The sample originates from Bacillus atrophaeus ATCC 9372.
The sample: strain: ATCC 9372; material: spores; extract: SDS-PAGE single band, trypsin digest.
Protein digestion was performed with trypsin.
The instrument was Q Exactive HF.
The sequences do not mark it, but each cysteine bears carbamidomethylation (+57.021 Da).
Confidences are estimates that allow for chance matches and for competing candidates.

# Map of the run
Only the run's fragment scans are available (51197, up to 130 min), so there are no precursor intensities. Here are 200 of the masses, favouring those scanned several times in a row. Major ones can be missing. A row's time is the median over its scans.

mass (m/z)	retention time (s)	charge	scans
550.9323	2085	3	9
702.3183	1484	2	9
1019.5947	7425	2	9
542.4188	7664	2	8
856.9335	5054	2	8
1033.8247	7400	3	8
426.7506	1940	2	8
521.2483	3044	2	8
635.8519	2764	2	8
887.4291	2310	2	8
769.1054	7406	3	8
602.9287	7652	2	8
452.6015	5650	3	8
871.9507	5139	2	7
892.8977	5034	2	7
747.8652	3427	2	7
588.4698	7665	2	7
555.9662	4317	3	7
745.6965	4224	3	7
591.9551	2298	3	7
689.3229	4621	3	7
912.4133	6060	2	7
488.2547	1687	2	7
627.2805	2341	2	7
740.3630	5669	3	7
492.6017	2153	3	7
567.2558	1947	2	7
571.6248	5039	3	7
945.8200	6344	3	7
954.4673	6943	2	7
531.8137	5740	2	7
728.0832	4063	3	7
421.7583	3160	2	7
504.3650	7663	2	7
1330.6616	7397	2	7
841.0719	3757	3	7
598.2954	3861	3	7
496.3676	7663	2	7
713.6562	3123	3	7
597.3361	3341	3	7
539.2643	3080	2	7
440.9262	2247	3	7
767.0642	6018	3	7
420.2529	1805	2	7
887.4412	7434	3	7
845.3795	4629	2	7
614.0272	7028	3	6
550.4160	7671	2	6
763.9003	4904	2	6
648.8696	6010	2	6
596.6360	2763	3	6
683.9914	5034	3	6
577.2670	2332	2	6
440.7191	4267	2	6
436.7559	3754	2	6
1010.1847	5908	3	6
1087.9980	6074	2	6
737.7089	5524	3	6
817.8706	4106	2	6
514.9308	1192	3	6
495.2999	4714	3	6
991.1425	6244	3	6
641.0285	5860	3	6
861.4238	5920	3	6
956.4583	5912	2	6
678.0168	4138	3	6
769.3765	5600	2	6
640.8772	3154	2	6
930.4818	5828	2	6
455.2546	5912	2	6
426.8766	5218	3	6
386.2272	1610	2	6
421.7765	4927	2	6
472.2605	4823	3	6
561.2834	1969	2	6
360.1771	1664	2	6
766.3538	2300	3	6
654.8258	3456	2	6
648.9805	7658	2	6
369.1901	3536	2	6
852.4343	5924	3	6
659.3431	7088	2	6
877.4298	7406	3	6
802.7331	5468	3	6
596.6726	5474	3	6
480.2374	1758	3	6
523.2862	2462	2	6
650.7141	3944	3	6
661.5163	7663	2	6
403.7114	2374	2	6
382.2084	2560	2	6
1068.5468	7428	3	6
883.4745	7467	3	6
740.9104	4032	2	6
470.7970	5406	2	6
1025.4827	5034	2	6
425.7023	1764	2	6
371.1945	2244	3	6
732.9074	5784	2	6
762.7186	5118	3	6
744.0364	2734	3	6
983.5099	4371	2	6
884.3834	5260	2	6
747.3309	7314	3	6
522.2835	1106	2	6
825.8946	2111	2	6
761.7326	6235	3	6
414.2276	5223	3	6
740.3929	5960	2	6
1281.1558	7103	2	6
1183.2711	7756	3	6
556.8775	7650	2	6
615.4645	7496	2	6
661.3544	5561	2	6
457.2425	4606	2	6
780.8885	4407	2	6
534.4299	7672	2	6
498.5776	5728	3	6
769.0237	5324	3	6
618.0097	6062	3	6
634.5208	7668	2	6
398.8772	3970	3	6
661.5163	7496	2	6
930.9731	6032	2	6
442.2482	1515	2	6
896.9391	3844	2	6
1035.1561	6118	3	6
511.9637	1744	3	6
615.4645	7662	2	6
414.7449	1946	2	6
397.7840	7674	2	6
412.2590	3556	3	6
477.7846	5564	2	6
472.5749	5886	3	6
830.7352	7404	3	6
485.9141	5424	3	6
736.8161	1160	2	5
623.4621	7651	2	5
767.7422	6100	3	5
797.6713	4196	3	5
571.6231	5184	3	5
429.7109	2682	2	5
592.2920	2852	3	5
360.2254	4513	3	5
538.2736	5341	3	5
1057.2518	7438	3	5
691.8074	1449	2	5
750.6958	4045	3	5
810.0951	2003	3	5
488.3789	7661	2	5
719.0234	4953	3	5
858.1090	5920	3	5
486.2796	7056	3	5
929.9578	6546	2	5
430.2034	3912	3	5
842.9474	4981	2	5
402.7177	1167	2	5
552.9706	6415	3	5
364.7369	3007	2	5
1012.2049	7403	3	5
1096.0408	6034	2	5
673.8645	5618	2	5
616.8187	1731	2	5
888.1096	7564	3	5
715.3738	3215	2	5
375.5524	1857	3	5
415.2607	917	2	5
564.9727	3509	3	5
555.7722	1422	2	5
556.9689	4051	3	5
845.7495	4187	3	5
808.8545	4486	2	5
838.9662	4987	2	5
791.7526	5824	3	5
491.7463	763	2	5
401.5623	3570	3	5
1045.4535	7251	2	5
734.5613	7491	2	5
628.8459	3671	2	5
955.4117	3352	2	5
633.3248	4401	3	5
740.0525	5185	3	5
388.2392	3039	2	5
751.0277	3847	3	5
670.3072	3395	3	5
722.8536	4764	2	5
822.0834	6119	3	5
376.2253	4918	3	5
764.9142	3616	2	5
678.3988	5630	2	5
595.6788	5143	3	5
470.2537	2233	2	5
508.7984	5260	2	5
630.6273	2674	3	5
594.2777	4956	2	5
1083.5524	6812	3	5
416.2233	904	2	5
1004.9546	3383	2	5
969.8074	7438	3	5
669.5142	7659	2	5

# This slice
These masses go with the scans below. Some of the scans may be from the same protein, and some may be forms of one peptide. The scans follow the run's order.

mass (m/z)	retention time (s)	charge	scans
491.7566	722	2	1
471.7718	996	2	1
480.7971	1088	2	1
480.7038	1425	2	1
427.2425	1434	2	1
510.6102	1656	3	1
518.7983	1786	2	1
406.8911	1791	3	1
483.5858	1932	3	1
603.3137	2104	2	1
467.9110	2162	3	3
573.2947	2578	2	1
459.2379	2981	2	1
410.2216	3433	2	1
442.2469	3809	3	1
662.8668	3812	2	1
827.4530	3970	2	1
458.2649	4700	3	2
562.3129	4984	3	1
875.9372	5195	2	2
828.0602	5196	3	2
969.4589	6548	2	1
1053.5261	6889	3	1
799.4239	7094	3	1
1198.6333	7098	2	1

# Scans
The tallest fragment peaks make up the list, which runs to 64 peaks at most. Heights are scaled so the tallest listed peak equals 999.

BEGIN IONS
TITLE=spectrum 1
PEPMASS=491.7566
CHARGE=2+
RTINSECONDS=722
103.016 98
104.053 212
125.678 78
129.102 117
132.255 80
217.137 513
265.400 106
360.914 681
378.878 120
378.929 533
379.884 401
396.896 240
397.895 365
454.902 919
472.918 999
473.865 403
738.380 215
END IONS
Best hit: none found

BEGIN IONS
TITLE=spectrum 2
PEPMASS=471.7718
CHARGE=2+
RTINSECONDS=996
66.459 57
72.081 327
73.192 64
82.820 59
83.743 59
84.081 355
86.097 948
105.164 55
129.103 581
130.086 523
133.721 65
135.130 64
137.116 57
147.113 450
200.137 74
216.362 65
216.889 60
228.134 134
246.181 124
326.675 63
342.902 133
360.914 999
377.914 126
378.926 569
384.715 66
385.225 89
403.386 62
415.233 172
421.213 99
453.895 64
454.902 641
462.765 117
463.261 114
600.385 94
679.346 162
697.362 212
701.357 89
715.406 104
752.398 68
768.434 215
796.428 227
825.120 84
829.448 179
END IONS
Best hit: LNDRPTVK
ID confidence: 0.99
Alternative assignments: none close
Source protein: ATP-dependent RNA helicase DbpA (dbpA, A0ABN3ZFV8)
Identified fragments: 86.097 -> L/I immonium | 129.103 -> y1-H2O | 130.086 -> y1-NH3 | 147.113 -> y1 | 84.081 -> K-NH3 immonium | 72.081 -> V immonium | 796.428 -> b7 | 768.434 -> a7 | 697.362 -> b6 | 829.448 -> y7 | 415.233 -> y7 2+ | 679.346 -> b6-H2O | 228.134 -> b2 | 246.181 -> y2 | 462.765 -> precursor-H2O 2+ | 463.261 -> precursor-NH3 2+ | 715.406 -> y6 | 600.385 -> y5 | 200.137 -> a2

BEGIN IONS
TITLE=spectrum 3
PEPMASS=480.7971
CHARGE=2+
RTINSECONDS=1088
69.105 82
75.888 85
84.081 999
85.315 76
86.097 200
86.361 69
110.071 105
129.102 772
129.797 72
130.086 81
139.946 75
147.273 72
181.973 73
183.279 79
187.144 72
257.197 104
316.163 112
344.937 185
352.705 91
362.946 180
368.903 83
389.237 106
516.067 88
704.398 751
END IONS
Best hit: KKPAFLEK
ID confidence: 0.90
Alternative assignments: none close
Source protein: ATP-dependent RNA helicase DbpA (dbpA, A0ABN3ZFV8)
Identified fragments: 84.081 -> K-NH3 immonium | 129.102 -> y1-H2O | 704.398 -> y6 | 86.097 -> L/I immonium | 316.163 -> internal PAF | 389.237 -> y3 | 257.197 -> b2 | 352.705 -> y6 2+ | 130.086 -> y1-NH3

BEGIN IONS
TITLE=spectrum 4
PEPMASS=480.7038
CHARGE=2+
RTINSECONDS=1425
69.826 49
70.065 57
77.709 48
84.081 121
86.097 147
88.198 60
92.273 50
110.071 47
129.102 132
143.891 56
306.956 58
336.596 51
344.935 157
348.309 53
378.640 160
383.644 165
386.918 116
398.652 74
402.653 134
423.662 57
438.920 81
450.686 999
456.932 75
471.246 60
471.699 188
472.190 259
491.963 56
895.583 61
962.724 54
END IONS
Best hit: unidentified

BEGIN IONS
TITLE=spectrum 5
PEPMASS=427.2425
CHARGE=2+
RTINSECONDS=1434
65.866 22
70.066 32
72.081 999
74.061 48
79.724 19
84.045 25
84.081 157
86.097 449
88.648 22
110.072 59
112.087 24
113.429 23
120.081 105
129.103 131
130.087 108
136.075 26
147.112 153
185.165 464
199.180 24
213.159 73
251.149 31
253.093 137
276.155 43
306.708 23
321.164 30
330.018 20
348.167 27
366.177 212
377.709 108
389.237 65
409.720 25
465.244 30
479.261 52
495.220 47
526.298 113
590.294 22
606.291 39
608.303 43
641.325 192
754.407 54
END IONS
Best hit: VLDHIEK
ID confidence: 0.99
Alternative assignments: none close
Source protein: ATP-dependent RNA helicase DbpA (dbpA, A0ABN3ZFV8)
Identified fragments: 72.081 -> V immonium | 185.165 -> a2 | 86.097 -> L/I immonium | 366.177 -> internal LDH | 641.325 -> y5 | 84.081 -> K-NH3 immonium | 147.112 -> y1 | 253.093 -> internal DH | 129.103 -> y1-H2O | 526.298 -> y4 | 377.709 -> y6 2+ | 130.087 -> y1-NH3 | 213.159 -> b2 | 389.237 -> y3 | 110.072 -> H immonium | 754.407 -> y6 | 479.261 -> internal LDHI | 495.220 -> internal DHIE | 276.155 -> y2 | 251.149 -> internal HI | 321.164 -> y5 2+ | 465.244 -> b4 | 84.045 -> E-H2O immonium

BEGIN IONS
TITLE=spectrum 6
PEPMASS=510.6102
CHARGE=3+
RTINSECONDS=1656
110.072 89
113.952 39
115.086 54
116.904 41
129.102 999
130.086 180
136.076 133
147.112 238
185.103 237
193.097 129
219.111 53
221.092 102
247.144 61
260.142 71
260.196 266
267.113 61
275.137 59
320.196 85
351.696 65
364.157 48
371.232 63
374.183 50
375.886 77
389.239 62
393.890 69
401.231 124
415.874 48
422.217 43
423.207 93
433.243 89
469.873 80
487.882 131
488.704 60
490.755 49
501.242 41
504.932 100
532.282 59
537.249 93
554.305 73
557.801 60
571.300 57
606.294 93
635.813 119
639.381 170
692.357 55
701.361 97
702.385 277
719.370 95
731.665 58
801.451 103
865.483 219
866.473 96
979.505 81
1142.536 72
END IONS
Best hit: KYMKNPEHIEIK
ID confidence: 0.99
Alternative assignments: none close
Source protein: ATP-dependent RNA helicase DbpA (dbpA, A0ABN3ZFV8)
Identified fragments: 129.102 -> y1-H2O | 260.196 -> y2 | 147.112 -> y1 | 865.483 -> y7 | 130.086 -> y1-NH3 | 639.381 -> y5 | 136.076 -> Y immonium | 635.813 -> b10 2+ | 504.932 -> precursor-NH3 3+ | 701.361 -> y11 2+ | 719.370 -> internal PEHIEI | 423.207 -> b3 | 537.249 -> internal YMKN | 110.072 -> H immonium | 433.243 -> y7 2+ | 320.196 -> y5 2+ | 979.505 -> y8 | 554.305 -> y9 2+ | 371.232 -> y3-H2O | 389.239 -> y3 | 275.137 -> b2-NH3 | 571.300 -> b9 2+ | 692.357 -> b11 2+ | 374.183 -> internal MKN

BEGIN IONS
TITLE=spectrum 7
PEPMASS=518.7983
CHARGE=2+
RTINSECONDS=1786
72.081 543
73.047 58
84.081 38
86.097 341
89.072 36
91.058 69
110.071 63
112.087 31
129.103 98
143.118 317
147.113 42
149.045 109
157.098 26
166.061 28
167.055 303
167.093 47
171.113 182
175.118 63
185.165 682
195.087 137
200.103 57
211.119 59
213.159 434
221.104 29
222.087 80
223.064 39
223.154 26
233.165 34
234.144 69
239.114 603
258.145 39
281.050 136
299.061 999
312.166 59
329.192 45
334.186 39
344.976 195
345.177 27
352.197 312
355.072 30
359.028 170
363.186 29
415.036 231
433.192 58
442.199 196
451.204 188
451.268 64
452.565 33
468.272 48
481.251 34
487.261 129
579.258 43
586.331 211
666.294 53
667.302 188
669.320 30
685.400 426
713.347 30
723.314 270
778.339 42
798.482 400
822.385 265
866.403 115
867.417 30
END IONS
Best hit: THIVVGTPGR
ID confidence: 0.99
Alternative assignments: none close
Source protein: ATP-dependent RNA helicase DbpA (dbpA, A0ABN3ZFV8)
Identified fragments: 239.114 -> b2 | 72.081 -> V immonium | 685.400 -> y7 | 798.482 -> y8 | 86.097 -> L/I immonium | 352.197 -> b3 | 586.331 -> y6 | 487.261 -> y5 | 451.268 -> b4 | 110.071 -> H immonium | 175.118 -> y1 | 211.119 -> a2 | 312.166 -> y3-NH3 | 468.272 -> y9 2+ | 329.192 -> y3 | 334.186 -> b3-H2O | 258.145 -> internal VGT | 112.087 -> R-NH3 immonium | 221.104 -> b2-H2O
Probably co-isolated: VLVGSTDESK (2+, m/z 517.77): 147.113 -> y1 | 213.159 -> b2 | 234.144 -> y2 | 363.186 -> y3 | 579.258 -> y5 | 666.294 -> y6 | 723.314 -> y7 | 822.385 -> y8

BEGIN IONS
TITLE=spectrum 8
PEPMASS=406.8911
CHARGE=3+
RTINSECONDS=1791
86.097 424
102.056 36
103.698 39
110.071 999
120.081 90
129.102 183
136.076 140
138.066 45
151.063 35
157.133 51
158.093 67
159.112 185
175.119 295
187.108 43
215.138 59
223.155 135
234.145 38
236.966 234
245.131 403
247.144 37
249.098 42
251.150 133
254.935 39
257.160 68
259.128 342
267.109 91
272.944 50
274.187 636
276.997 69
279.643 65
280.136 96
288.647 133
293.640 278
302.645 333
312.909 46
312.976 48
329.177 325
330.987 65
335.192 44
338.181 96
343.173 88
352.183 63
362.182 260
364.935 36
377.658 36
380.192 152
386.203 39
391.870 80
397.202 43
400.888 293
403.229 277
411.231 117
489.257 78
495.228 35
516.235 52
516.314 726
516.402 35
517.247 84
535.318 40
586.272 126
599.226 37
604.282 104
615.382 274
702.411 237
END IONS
Best hit: HIEHSVIEVR
ID confidence: 0.99
Alternative assignments: none close
Source protein: ATP-dependent RNA helicase DbpA (dbpA, A0ABN3ZFV8)
Identified fragments: 110.071 -> H immonium | 516.314 -> y4 | 274.187 -> y2 | 86.097 -> L/I immonium | 259.128 -> b4 2+ | 302.645 -> b5 2+ | 175.119 -> y1 | 400.888 -> precursor-H2O 3+ | 293.640 -> b5-H2O 2+ | 403.229 -> y3 | 615.382 -> y5 | 362.182 -> b3-H2O | 702.411 -> y6 | 159.112 -> internal SV-CO | 380.192 -> b3 | 223.155 -> a2 | 251.150 -> b2 | 586.272 -> b5-H2O | 411.231 -> y7-H2O 2+ | 604.282 -> b5 | 267.109 -> internal EH | 343.173 -> b6-H2O 2+ | 517.247 -> b4 | 489.257 -> a4 | 257.160 -> y2-NH3 | 158.093 -> y1-NH3 | 352.183 -> b6 2+ | 187.108 -> internal SV | 249.098 -> internal EH-H2O | 386.203 -> y3-NH3 | 102.056 -> E immonium

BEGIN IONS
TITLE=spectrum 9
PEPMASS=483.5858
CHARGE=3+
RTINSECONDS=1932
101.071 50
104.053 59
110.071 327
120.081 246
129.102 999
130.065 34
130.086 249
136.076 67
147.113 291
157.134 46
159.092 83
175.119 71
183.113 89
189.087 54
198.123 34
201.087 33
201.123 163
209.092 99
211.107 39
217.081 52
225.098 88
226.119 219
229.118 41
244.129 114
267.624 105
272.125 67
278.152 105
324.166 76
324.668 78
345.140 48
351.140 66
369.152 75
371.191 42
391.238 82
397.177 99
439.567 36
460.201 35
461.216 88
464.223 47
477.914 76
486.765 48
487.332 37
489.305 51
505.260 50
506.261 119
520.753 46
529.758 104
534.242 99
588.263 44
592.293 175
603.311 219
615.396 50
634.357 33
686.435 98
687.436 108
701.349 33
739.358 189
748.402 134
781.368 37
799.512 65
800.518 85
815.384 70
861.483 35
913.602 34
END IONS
Best hit: DKSEQLNKDIMK
ID confidence: 0.99
Alternative assignments: none close
Source protein: ATP-dependent RNA helicase DbpA (dbpA, A0ABN3ZFV8)
Identified fragments: 129.102 -> y1-H2O | 147.113 -> y1 | 130.086 -> y1-NH3 | 603.311 -> y10 2+ | 226.119 -> b2-H2O | 748.402 -> y6 | 506.261 -> y4 | 244.129 -> b2 | 278.152 -> y2 | 529.758 -> b9 2+ | 391.238 -> y3 | 477.914 -> precursor-NH3 3+ | 815.384 -> b7 | 104.053 -> M immonium | 101.071 -> Q immonium | 345.140 -> internal SEQ | 486.765 -> y8-NH3 2+ | 520.753 -> b9-H2O 2+ | 588.263 -> b5 | 371.191 -> internal EQL | 460.201 -> b4 | 861.483 -> y7 | 701.349 -> b6 | 634.357 -> y5
Probably co-isolated: HSTAHLLAQAIKR (3+, m/z 482.62): 175.119 -> y1 | 225.098 -> b2 | 487.332 -> y4 | 534.242 -> b5 | 615.396 -> y5 | 799.512 -> y7

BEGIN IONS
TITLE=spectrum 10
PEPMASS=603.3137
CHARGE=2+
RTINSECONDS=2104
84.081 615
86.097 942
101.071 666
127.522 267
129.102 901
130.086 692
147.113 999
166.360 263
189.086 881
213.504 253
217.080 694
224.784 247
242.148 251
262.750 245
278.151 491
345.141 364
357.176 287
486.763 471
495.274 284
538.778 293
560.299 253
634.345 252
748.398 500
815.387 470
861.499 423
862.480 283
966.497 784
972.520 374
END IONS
Against scan 9, this peptide measures about 243.12 Da lighter. Shared peaks include that scan's y1, y2, y6 and y7. Shifted by that mass: that scan's b4 to 217.080 (b2 here), b5 to 345.141 (b3 here).
Best hit: SEQLNKDIMK
ID confidence: 0.99
Alternative assignments: none close
Source protein: ATP-dependent RNA helicase DbpA (dbpA, A0ABN3ZFV8)
Identified fragments: 147.113 -> y1 | 86.097 -> L/I immonium | 129.102 -> y1-H2O | 189.086 -> a2 | 217.080 -> b2 | 130.086 -> y1-NH3 | 101.071 -> Q immonium | 84.081 -> K-NH3 immonium | 748.398 -> y6 | 278.151 -> y2 | 486.763 -> y8-NH3 2+ | 815.387 -> b7 | 861.499 -> y7 | 972.520 -> y8-NH3 | 345.141 -> b3 | 495.274 -> y8 2+ | 242.148 -> internal QL

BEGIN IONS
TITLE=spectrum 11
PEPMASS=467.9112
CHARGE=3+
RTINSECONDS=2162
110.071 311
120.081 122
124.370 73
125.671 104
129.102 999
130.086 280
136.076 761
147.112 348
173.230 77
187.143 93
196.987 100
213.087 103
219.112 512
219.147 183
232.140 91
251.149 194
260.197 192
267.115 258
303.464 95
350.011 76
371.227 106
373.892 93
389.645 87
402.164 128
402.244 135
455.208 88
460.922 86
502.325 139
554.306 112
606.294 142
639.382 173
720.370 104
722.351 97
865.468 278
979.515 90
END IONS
Relative to scan 6, this peptide measures about 128.10 Da lighter. The peaks in common include scan 6's y1, y2, y5, y7, y8 and y9 2+.
Best hit: YMKNPEHIEIK
ID confidence: 0.99
Alternative assignments: none close
Source protein: ATP-dependent RNA helicase DbpA (dbpA, A0ABN3ZFV8)
Identified fragments: 129.102 -> y1-H2O | 136.076 -> Y immonium | 147.112 -> y1 | 110.071 -> H immonium | 130.086 -> y1-NH3 | 865.468 -> y7 | 267.115 -> a2 | 251.149 -> internal HI | 260.197 -> y2 | 639.382 -> y5 | 502.325 -> y4 | 554.306 -> y9 2+ | 371.227 -> y3-H2O | 979.515 -> y8

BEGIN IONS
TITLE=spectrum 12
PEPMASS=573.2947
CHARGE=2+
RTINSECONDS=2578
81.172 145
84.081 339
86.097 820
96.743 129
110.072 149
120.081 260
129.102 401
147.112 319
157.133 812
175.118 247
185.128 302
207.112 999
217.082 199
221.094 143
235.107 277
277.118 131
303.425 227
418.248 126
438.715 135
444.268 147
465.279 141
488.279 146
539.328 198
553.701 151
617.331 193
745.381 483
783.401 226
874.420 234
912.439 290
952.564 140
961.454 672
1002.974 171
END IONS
Best hit: ALSEQEDVVR
ID confidence: 0.99
Alternative assignments: none close
Source protein: ATP-dependent helicase/nuclease subunit A (addA, A0ABN3Z6G4)
Identified fragments: 86.097 -> L/I immonium | 157.133 -> a2 | 961.454 -> y8 | 745.381 -> y6 | 185.128 -> b2 | 175.118 -> y1 | 874.420 -> y7 | 217.082 -> internal SE | 617.331 -> y5 | 488.279 -> y4

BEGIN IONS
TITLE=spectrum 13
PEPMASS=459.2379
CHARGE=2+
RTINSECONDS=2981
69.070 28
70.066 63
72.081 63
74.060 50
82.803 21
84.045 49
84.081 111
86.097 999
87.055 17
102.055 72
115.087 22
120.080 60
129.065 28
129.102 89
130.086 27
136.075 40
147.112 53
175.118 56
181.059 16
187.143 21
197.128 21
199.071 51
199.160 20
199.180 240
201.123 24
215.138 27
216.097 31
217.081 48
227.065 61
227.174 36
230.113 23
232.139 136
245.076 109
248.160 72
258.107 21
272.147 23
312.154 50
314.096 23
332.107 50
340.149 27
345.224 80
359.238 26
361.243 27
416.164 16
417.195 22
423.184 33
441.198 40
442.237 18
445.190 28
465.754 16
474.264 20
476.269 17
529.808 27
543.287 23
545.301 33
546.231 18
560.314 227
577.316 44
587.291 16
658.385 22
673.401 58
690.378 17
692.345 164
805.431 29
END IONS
Best hit: EDITNIGR
ID confidence: 0.99
Alternative assignments: none close
Source protein: ATP-dependent RNA helicase DbpA (dbpA, A0ABN3ZFV8)
Identified fragments: 86.097 -> L/I immonium | 560.314 -> y5 | 232.139 -> y2 | 245.076 -> b2 | 345.224 -> y3 | 102.055 -> a1 | 227.065 -> b2-H2O | 673.401 -> y6 | 175.118 -> y1 | 74.060 -> T immonium | 84.045 -> E-H2O immonium | 217.081 -> a2 | 441.198 -> b4-H2O | 216.097 -> internal TN | 215.138 -> internal IT | 340.149 -> b3-H2O | 543.287 -> y5-NH3 | 272.147 -> y5-NH3 2+ | 187.143 -> internal IT-CO | 197.128 -> internal IT-H2O | 442.237 -> y4-NH3 | 87.055 -> N immonium
Probably co-isolated: IIDTDITK (2+, m/z 459.76): 147.112 -> y1 | 227.174 -> b2 | 248.160 -> y2 | 361.243 -> y3 | 476.269 -> y4 | 577.316 -> y5 | 692.345 -> y6 | 805.431 -> y7

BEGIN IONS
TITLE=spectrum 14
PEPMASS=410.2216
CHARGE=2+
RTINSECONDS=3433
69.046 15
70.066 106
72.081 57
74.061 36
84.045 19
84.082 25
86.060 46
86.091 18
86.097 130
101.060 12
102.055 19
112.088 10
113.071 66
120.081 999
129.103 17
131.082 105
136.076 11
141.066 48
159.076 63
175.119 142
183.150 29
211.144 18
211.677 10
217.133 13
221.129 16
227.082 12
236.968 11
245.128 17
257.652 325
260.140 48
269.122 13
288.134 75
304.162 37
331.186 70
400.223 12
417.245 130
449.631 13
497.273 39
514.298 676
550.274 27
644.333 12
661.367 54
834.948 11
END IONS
Best hit: GTFPLER
ID confidence: 0.99
Alternative assignments: none close
Source protein: ATP-dependent RNA helicase DbpA (dbpA, A0ABN3ZFV8)
Identified fragments: 120.081 -> F immonium | 514.298 -> y4 | 257.652 -> y4 2+ | 175.119 -> y1 | 417.245 -> y3 | 86.097 -> L/I immonium | 70.066 -> P immonium | 131.082 -> a2 | 288.134 -> b3-H2O | 331.186 -> y5 2+ | 159.076 -> b2 | 661.367 -> y5 | 141.066 -> b2-H2O | 497.273 -> y4-NH3 | 304.162 -> y2 | 74.061 -> T immonium | 183.150 -> internal PL-CO | 84.045 -> E-H2O immonium | 102.055 -> E immonium | 211.144 -> internal PL | 245.128 -> internal FP | 217.133 -> internal FP-CO | 644.333 -> y5-NH3 | 112.088 -> R-NH3 immonium

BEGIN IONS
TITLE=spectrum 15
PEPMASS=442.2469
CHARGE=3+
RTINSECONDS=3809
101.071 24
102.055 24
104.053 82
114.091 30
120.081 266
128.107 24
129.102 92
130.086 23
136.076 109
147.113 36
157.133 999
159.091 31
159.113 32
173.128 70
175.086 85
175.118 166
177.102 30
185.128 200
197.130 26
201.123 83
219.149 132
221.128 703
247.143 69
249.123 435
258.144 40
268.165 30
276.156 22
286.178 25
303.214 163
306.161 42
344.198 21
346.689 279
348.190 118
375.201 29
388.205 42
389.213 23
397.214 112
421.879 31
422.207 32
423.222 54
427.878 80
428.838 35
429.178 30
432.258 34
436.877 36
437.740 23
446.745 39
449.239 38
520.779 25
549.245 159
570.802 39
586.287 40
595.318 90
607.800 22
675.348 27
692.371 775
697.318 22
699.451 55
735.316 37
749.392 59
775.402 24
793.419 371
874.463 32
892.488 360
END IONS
Best hit: AITFVTPYEKR
ID confidence: 0.99
Alternative assignments: none close
Source protein: ATP-dependent RNA helicase DbpA (dbpA, A0ABN3ZFV8)
Identified fragments: 157.133 -> a2 | 692.371 -> y5 | 221.128 -> internal TF-CO | 249.123 -> internal TF | 793.419 -> y6 | 892.488 -> y7 | 346.689 -> y5 2+ | 120.081 -> F immonium | 185.128 -> b2 | 175.118 -> y1 | 303.214 -> y2 | 219.149 -> internal FV-CO | 348.190 -> internal TFV | 397.214 -> y6 2+ | 136.076 -> Y immonium | 595.318 -> y4 | 201.123 -> internal VT | 173.128 -> internal VT-CO | 247.143 -> internal FV | 388.205 -> y6-H2O 2+ | 258.144 -> internal EK | 446.745 -> y7 2+ | 570.802 -> y9 2+ | 449.239 -> internal TFVT | 432.258 -> y3 | 268.165 -> b3-H2O | 675.348 -> y5-NH3 | 286.178 -> b3 | 102.055 -> E immonium | 775.402 -> y6-H2O | 437.740 -> y7-H2O 2+

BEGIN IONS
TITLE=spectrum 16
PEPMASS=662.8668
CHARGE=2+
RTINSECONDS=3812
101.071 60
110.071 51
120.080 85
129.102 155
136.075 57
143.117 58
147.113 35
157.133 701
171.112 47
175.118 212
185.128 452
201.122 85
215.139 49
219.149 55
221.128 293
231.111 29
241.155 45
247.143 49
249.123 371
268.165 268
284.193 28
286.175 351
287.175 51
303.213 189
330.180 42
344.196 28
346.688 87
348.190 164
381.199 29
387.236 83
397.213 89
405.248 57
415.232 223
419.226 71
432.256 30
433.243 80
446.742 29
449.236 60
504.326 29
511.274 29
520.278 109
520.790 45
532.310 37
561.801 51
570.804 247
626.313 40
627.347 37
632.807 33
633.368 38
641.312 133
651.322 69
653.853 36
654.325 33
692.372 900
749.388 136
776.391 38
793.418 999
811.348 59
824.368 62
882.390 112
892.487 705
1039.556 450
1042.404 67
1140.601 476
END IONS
Same neutral mass as scan 15, at another charge and at about the same time. The peaks in common include scan 15's y3, y5, y5 2+, y6, y6 2+, y7, y7 2+ and y9 2+.
Best hit: AITFVTPYEKR
ID confidence: 0.99
Alternative assignments: none close
Source protein: ATP-dependent RNA helicase DbpA (dbpA, A0ABN3ZFV8)
Identified fragments: 793.418 -> y6 | 692.372 -> y5 | 892.487 -> y7 | 157.133 -> a2 | 1140.601 -> y9 | 185.128 -> b2 | 1039.556 -> y8 | 249.123 -> internal TF | 286.175 -> b3 | 221.128 -> internal TF-CO | 268.165 -> b3-H2O | 570.804 -> y9 2+ | 415.232 -> b4-H2O | 175.118 -> y1 | 303.213 -> y2 | 348.190 -> internal TFV | 520.278 -> y8 2+ | 397.213 -> y6 2+ | 346.688 -> y5 2+ | 201.122 -> internal VT | 120.080 -> F immonium | 433.243 -> b4 | 449.236 -> internal TFVT | 405.248 -> a4 | 136.075 -> Y immonium | 219.149 -> internal FV-CO | 561.801 -> y9-H2O 2+ | 247.143 -> internal FV | 215.139 -> internal IT | 330.180 -> internal TFV-H2O | 776.391 -> y6-NH3 | 627.347 -> y10 2+ | 532.310 -> b5 | 653.853 -> precursor-H2O 2+ | 432.256 -> y3 | 511.274 -> y8-H2O 2+ | 446.742 -> y7 2+ | 231.111 -> internal TF-H2O

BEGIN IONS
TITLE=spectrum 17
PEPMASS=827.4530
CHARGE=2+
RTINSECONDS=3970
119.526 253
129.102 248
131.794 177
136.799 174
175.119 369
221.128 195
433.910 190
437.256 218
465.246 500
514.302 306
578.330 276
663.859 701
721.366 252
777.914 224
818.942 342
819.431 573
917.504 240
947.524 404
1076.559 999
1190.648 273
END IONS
Against scan 5, this peptide measures about 800.42 Da heavier. The peaks in common include scan 5's b4. Shifted by that mass, divided by the ion's charge: that scan's y1 to 947.524 (y8 here), y2 to 1076.559 (y9 here), y5 2+ to 721.366 (y12 2+ here), y6 2+ to 777.914 (y13 2+ here).
Best hit: VLDHIEKGTFPLER
ID confidence: 0.99
Alternative assignments: none close
Source protein: ATP-dependent RNA helicase DbpA (dbpA, A0ABN3ZFV8)
Identified fragments: 1076.559 -> y9 | 663.859 -> y11 2+ | 819.431 -> y7 | 465.246 -> b4 | 947.524 -> y8 | 175.119 -> y1 | 818.942 -> precursor-NH3 2+ | 514.302 -> y4 | 578.330 -> b5 | 721.366 -> y12 2+ | 777.914 -> y13 2+

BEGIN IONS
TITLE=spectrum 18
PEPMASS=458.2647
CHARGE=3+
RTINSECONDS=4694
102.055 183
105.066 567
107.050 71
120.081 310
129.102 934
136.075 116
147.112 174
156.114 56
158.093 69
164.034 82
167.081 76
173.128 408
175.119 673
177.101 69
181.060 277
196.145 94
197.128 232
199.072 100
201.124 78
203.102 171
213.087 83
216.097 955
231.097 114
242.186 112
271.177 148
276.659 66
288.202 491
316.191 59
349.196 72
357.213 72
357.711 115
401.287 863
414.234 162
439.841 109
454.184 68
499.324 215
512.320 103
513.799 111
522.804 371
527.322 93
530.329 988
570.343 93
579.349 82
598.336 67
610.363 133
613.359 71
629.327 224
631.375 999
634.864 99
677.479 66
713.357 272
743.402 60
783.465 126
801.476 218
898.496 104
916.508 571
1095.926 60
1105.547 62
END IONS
Best hit: SQIKDGLTEILR
ID confidence: 0.99
Alternative assignments: none close
Source protein: YloU (BATR1942_05710, A0ABM5LWK9)
Identified fragments: 631.375 -> y5 | 530.329 -> y4 | 216.097 -> b2 | 401.287 -> y3 | 175.119 -> y1 | 916.508 -> y8 | 288.202 -> y2 | 522.804 -> y9 2+ | 629.327 -> b6 | 801.476 -> y7 | 102.055 -> E immonium | 203.102 -> internal TE-CO | 414.234 -> internal IKDG | 271.177 -> y2-NH3 | 783.465 -> y7-H2O | 231.097 -> internal TE | 242.186 -> internal IK | 513.799 -> y9-H2O 2+ | 898.496 -> y8-H2O | 512.320 -> y4-H2O | 199.072 -> b2-NH3 | 634.864 -> y11-NH3 2+ | 570.343 -> y10-H2O 2+ | 213.087 -> internal TE-H2O | 579.349 -> y10 2+ | 357.213 -> internal IKD | 613.359 -> y5-H2O | 158.093 -> y1-NH3 | 316.191 -> y5 2+

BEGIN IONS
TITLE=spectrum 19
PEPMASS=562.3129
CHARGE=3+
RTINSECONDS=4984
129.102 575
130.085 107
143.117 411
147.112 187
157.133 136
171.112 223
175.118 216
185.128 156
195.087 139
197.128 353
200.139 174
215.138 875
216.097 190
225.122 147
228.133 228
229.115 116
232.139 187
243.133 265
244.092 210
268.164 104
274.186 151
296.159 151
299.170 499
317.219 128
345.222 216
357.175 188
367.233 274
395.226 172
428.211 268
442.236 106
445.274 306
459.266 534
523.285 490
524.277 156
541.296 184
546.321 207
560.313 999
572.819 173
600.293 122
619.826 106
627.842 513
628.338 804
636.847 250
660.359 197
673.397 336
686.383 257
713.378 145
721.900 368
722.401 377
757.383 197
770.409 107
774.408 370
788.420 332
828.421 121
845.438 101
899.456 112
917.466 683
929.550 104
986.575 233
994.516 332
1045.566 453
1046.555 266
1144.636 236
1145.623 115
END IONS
Against scan 13, the neutral mass is about 767.46 Da heavier. Shared peaks include scan 13's y1, y2, y3, y5 and y6.
Best hit: ELAVQVKEDITNIGR
ID confidence: 0.99
Alternative assignments: none close
Source protein: ATP-dependent RNA helicase DbpA (dbpA, A0ABN3ZFV8)
Identified fragments: 560.313 -> y5 | 215.138 -> a2 | 628.338 -> y11-NH3 2+ | 917.466 -> y8 | 459.266 -> y4 | 627.842 -> y11-H2O 2+ | 523.285 -> y9 2+ | 1045.566 -> y9 | 143.117 -> internal AV-CO | 722.401 -> y13 2+ 13C | 721.900 -> y13 2+ | 673.397 -> y6 | 788.420 -> y7 | 994.516 -> b9-H2O | 243.133 -> b2 | 686.383 -> y12 2+ | 636.847 -> y11 2+ | 1144.636 -> y10 | 228.133 -> internal VQ | 171.112 -> internal AV | 175.118 -> y1 | 345.222 -> y3 | 216.097 -> internal TN | 232.139 -> y2 | 541.296 -> b5 | 200.139 -> internal VQ-CO | 572.819 -> y10 2+ | 395.226 -> b4-H2O | 296.159 -> b3-H2O | 225.122 -> b2-H2O | 899.456 -> y8-H2O | 770.409 -> y7-H2O | 442.236 -> y4-NH3
Probably co-isolated: LANEILDAANNTGAAVK (3+, m/z 562.30): 147.112 -> y1 | 185.128 -> b2 | 299.170 -> b3 | 317.219 -> y3 | 428.211 -> b4 | 445.274 -> y5 | 546.321 -> y6 | 774.408 -> y8

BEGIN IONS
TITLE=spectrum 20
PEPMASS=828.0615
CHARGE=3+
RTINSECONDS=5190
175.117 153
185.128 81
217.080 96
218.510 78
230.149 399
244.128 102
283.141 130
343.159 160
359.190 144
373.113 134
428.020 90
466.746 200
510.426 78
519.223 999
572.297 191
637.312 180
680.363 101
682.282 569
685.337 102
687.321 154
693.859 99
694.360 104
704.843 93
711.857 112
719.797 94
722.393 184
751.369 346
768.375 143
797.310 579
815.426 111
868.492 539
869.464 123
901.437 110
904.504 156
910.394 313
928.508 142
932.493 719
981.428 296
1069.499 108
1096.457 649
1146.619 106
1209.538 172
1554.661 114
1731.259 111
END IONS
Best hit: TKENVDKLSEELDALDYPCDK
ID confidence: 0.99
Alternative assignments: none close
Source protein: ATP-dependent RNA helicase DbpA (dbpA, A0ABN3ZFV8)
Identified fragments: 519.223 -> y4 | 1096.457 -> y9 | 797.310 -> y6 | 682.282 -> y5 | 230.149 -> b2 | 751.369 -> b13 2+ | 910.394 -> y7 | 981.428 -> y8 | 572.297 -> b5 | 637.312 -> b11 2+ | 1209.538 -> y10 | 343.159 -> internal ENV | 687.321 -> b6 | 359.190 -> b3 | 928.508 -> b8 | 373.113 -> internal PCD | 1554.661 -> y13 | 815.426 -> b7 | 694.360 -> b12 2+ 13C | 685.337 -> b12-NH3 2+ | 244.128 -> y2-H2O | 693.859 -> b12 2+ | 217.080 -> internal SE | 185.128 -> internal AL

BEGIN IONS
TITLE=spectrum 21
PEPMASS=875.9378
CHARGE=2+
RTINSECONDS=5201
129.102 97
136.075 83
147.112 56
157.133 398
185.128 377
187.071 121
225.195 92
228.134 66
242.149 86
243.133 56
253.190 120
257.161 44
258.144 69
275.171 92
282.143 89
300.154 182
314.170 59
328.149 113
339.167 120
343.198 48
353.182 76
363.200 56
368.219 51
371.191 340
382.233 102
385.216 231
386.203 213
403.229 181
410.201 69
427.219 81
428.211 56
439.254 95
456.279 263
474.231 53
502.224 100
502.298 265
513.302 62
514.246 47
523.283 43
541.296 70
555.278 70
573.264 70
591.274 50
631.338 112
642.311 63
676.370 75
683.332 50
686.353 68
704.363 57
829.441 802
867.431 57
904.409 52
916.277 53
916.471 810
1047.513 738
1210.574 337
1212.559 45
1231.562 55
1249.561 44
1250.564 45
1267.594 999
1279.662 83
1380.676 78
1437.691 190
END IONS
Best hit: ALEGLGYMSPTEVQQK
ID confidence: 0.99
Alternative assignments: none close
Source protein: ATP-dependent RNA helicase DbpA (dbpA, A0ABN3ZFV8)
Identified fragments: 1267.594 -> y11 | 916.471 -> y8 | 829.441 -> y7 | 1047.513 -> y9 | 157.133 -> a2 | 185.128 -> b2 | 371.191 -> b4 | 1210.574 -> y10 | 502.298 -> y4 | 385.216 -> y3-H2O | 386.203 -> y3-NH3 | 1437.691 -> y13 | 300.154 -> internal LEG | 403.229 -> y3 | 187.071 -> internal EG | 328.149 -> internal PTE | 631.338 -> y5 | 129.102 -> y1-H2O | 275.171 -> y2 | 282.143 -> internal LEG-H2O | 136.075 -> Y immonium | 427.219 -> internal PTEV | 1380.676 -> y12 | 353.182 -> b4-H2O | 555.278 -> internal PTEVQ | 541.296 -> b6 | 258.144 -> y2-NH3 | 686.353 -> b7-H2O | 228.134 -> internal VQ | 513.302 -> a6 | 314.170 -> b3 | 704.363 -> b7 | 147.112 -> y1 | 243.133 -> internal LE | 1231.562 -> b12-H2O | 683.332 -> internal PTEVQQ | 343.198 -> a4 | 1250.564 -> y11-NH3 | 257.161 -> y2-H2O | 1249.561 -> b12 | 523.283 -> b6-H2O

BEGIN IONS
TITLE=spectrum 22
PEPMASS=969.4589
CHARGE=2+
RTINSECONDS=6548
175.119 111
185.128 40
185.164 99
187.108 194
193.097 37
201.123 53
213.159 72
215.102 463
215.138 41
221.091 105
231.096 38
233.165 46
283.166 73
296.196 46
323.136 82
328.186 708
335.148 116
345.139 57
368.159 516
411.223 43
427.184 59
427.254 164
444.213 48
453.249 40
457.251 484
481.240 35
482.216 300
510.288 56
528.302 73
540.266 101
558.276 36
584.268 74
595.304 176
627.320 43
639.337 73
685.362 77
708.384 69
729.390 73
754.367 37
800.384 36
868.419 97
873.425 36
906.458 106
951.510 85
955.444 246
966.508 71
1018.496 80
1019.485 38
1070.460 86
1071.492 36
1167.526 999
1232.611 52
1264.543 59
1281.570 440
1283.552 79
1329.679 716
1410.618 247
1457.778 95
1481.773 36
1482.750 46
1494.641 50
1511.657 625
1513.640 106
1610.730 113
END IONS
Best hit: DVLVTENPDSCIIFCR
ID confidence: 0.99
Alternative assignments: none close
Source protein: ATP-dependent RNA helicase DbpA (dbpA, A0ABN3ZFV8)
Identified fragments: 1167.526 -> y9 | 328.186 -> b3 | 1511.657 -> y12 | 215.102 -> b2 | 1281.570 -> y10 | 482.216 -> y3 | 1410.618 -> y11 | 955.444 -> y7 | 187.108 -> a2 | 595.304 -> y4 | 427.254 -> b4 | 335.148 -> y2 | 1610.730 -> y13 | 175.119 -> y1 | 185.164 -> internal VL-CO | 868.419 -> y6 | 584.268 -> y9 2+ | 528.302 -> b5 | 639.337 -> b6-H2O | 213.159 -> internal VL | 708.384 -> y5 | 1264.543 -> y10-NH3 | 345.139 -> internal TEN | 510.288 -> b5-H2O | 201.123 -> internal VT | 1494.641 -> y12-NH3 | 231.096 -> internal TE | 754.367 -> b7-NH3
Probably co-isolated: GYFIKPTIFADLDPNAR (2+, m/z 969.51): 221.091 -> b2 | 368.159 -> b3 | 457.251 -> y4 | 481.240 -> b4 | 685.362 -> y6 | 800.384 -> y7 | 1018.496 -> y9 | 1329.679 -> y12 | 1457.778 -> y13 | 1481.773 -> b13

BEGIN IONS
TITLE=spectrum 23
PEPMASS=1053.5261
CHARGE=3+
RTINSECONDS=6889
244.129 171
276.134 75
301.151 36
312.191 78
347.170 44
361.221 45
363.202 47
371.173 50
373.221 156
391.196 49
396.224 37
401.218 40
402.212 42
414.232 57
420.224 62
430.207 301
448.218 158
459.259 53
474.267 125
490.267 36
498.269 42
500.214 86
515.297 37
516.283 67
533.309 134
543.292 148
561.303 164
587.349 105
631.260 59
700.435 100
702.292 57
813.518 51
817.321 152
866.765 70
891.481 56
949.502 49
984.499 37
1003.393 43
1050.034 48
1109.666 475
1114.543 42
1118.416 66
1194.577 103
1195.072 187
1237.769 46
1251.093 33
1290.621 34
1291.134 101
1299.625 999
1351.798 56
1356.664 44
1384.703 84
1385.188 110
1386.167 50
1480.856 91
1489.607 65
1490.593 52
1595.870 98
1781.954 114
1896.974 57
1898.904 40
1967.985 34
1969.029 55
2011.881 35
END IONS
Best hit: TAAFGIPICEMADWDENKPQALILTPTR
ID confidence: 0.99
Alternative assignments: none close
Source protein: ATP-dependent RNA helicase DbpA (dbpA, A0ABN3ZFV8)
Identified fragments: 1299.625 -> y22 2+ | 1109.666 -> y10 | 430.207 -> b5-H2O | 1195.072 -> y20 2+ 13C | 244.129 -> b3 | 561.303 -> b6 | 448.218 -> b5 | 373.221 -> y3 | 543.292 -> b6-H2O | 533.309 -> a6 | 474.267 -> y4 | 1781.954 -> y15 | 587.349 -> y5 | 1194.577 -> y20 2+ | 1291.134 -> y22-NH3 2+ | 700.435 -> y6 | 1595.870 -> y14 | 1480.856 -> y13 | 500.214 -> internal PICE | 1384.703 -> y24 2+ | 312.191 -> internal LTP | 276.134 -> internal AFG | 420.224 -> a5 | 631.260 -> internal PICEM | 1896.974 -> y16 | 702.292 -> internal PICEMA | 1351.798 -> y12 | 891.481 -> y15 2+ | 813.518 -> y7 | 371.173 -> internal PIC | 391.196 -> b4 | 1050.034 -> y18 2+ | 363.202 -> a4 | 1237.769 -> y11 | 347.170 -> internal AAFG | 1114.543 -> y19 2+ | 984.499 -> y17 2+ | 1290.621 -> y22-H2O 2+ | 1251.093 -> y21 2+

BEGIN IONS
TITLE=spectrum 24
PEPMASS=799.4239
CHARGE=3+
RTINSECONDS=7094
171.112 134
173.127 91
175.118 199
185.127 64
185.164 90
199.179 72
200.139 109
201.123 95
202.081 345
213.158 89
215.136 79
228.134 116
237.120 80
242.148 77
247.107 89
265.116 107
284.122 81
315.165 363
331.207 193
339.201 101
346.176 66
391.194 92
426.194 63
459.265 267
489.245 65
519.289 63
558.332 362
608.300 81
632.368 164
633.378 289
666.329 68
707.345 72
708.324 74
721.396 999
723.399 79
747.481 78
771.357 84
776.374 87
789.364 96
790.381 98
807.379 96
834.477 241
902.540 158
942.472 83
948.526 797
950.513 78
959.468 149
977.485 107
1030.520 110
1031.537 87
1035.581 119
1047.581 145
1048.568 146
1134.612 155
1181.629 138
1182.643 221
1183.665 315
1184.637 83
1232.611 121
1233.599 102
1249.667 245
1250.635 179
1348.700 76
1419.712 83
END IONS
Best hit: YTVDQTVGLAVDSVNIYVQGVR
ID confidence: 0.99
Alternative assignments: none close
Source protein: YloU (BATR1942_05710, A0ABM5LWK9)
Identified fragments: 721.396 -> y6 | 948.526 -> y8 | 558.332 -> y5 | 459.265 -> y4 | 834.477 -> y7 | 175.118 -> y1 | 331.207 -> y3 | 1134.612 -> y10 | 959.468 -> b9-H2O | 1047.581 -> y9 | 171.112 -> internal GL | 1232.611 -> y11-NH3 | 228.134 -> internal NI | 1030.520 -> b10-H2O | 200.139 -> internal NI-CO | 265.116 -> b2 | 977.485 -> b9 | 789.364 -> b7-H2O | 807.379 -> b7 | 201.123 -> internal TV | 391.194 -> internal NIY | 173.127 -> internal TV-CO | 247.107 -> b2-H2O | 237.120 -> a2 | 950.513 -> y18-H2O 2+ | 242.148 -> internal GLA | 1348.700 -> y12 | 708.324 -> b6 | 346.176 -> b3-H2O | 185.127 -> internal LA

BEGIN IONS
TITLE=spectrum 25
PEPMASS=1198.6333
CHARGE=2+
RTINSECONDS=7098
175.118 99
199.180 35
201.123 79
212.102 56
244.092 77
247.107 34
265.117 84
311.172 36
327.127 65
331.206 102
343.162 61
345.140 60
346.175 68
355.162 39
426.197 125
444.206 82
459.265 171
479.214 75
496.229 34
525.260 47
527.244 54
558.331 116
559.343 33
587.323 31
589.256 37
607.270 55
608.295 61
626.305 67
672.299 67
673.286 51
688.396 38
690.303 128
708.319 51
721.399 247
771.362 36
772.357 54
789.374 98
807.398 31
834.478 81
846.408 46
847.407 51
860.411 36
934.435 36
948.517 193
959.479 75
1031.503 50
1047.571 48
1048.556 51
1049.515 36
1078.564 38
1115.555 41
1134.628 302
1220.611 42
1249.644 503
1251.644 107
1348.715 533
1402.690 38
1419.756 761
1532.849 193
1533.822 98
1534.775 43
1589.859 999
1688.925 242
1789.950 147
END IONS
The same neutral mass as scan 24, in a different charge state and at about the same time. The peaks in common include scan 24's y3, y4, y5, y6, y7, y8, y10 and y12.
Best hit: YTVDQTVGLAVDSVNIYVQGVR
ID confidence: 0.90
Alternative assignments: none close
Source protein: YloU (BATR1942_05710, A0ABM5LWK9)
Identified fragments: 1589.859 -> y15 | 1419.756 -> y13 | 1348.715 -> y12 | 1249.644 -> y11 | 1134.628 -> y10 | 721.399 -> y6 | 1688.925 -> y16 | 1532.849 -> y14 | 948.517 -> y8 | 459.265 -> y4 | 1789.950 -> y17 | 690.303 -> b6-H2O | 558.331 -> y5 | 331.206 -> y3 | 175.118 -> y1 | 789.374 -> b7-H2O | 265.117 -> b2 | 444.206 -> internal TVDQ | 834.478 -> y7 | 201.123 -> internal TV | 244.092 -> internal DQ | 959.479 -> b9-H2O | 479.214 -> b4 | 346.175 -> b3-H2O | 327.127 -> internal DQT-H2O | 343.162 -> internal VDQ | 345.140 -> internal DQT | 607.270 -> b5 | 708.319 -> b6 | 1031.503 -> b10-NH3 | 846.408 -> b8-H2O | 589.256 -> b5-H2O | 247.107 -> b2-H2O | 807.398 -> b7

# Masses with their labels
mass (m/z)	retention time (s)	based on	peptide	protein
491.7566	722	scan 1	no label	-
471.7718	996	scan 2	LNDRPTVK	dbpA
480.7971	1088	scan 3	KKPAFLEK	dbpA
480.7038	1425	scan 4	no label	-
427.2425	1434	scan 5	VLDHIEK	dbpA
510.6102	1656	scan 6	KYMKNPEHIEIK	dbpA
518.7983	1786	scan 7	THIVVGTPGR	dbpA
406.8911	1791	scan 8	HIEHSVIEVR	dbpA
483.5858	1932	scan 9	DKSEQLNKDIMK	dbpA
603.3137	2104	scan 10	SEQLNKDIMK	dbpA
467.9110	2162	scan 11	YMKNPEHIEIK	dbpA
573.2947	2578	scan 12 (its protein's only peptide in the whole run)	ALSEQEDVVR	addA (rests on one peptide)
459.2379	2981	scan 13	EDITNIGR	dbpA
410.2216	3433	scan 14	GTFPLER	dbpA
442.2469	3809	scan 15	AITFVTPYEKR	dbpA
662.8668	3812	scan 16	AITFVTPYEKR	dbpA
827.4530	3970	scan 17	VLDHIEKGTFPLER	dbpA
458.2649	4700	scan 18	SQIKDGLTEILR	YloU (A0ABM5LWK9)
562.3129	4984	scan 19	ELAVQVKEDITNIGR	dbpA
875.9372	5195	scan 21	ALEGLGYMSPTEVQQK	dbpA
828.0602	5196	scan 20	TKENVDKLSEELDALDYPCDK	dbpA
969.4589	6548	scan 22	DVLVTENPDSCIIFCR	dbpA
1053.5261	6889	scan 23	TAAFGIPICEMADWDENKPQALILTPTR	dbpA
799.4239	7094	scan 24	YTVDQTVGLAVDSVNIYVQGVR	YloU (A0ABM5LWK9)
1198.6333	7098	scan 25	YTVDQTVGLAVDSVNIYVQGVR	YloU (A0ABM5LWK9)

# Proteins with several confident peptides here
- Scans 2, 3, 5, 6, 7, 8, 9, 10, 11, 13, 14, 15, 16, 17, 19, 20, 21, 22 and 23: 18 peptides of ATP-dependent RNA helicase DbpA (dbpA, A0ABN3ZFV8). These scans cover residues 18-33, 55-97, 123-146, 197-208, 216-225, 235-271, 342-352, 379-394 and 396-407 of its 481 residues.
- Scans 18, 24 and 25: 2 peptides of YloU (BATR1942_05710, A0ABM5LWK9). These scans cover residues 40-51 and 95-116 of its 120 residues.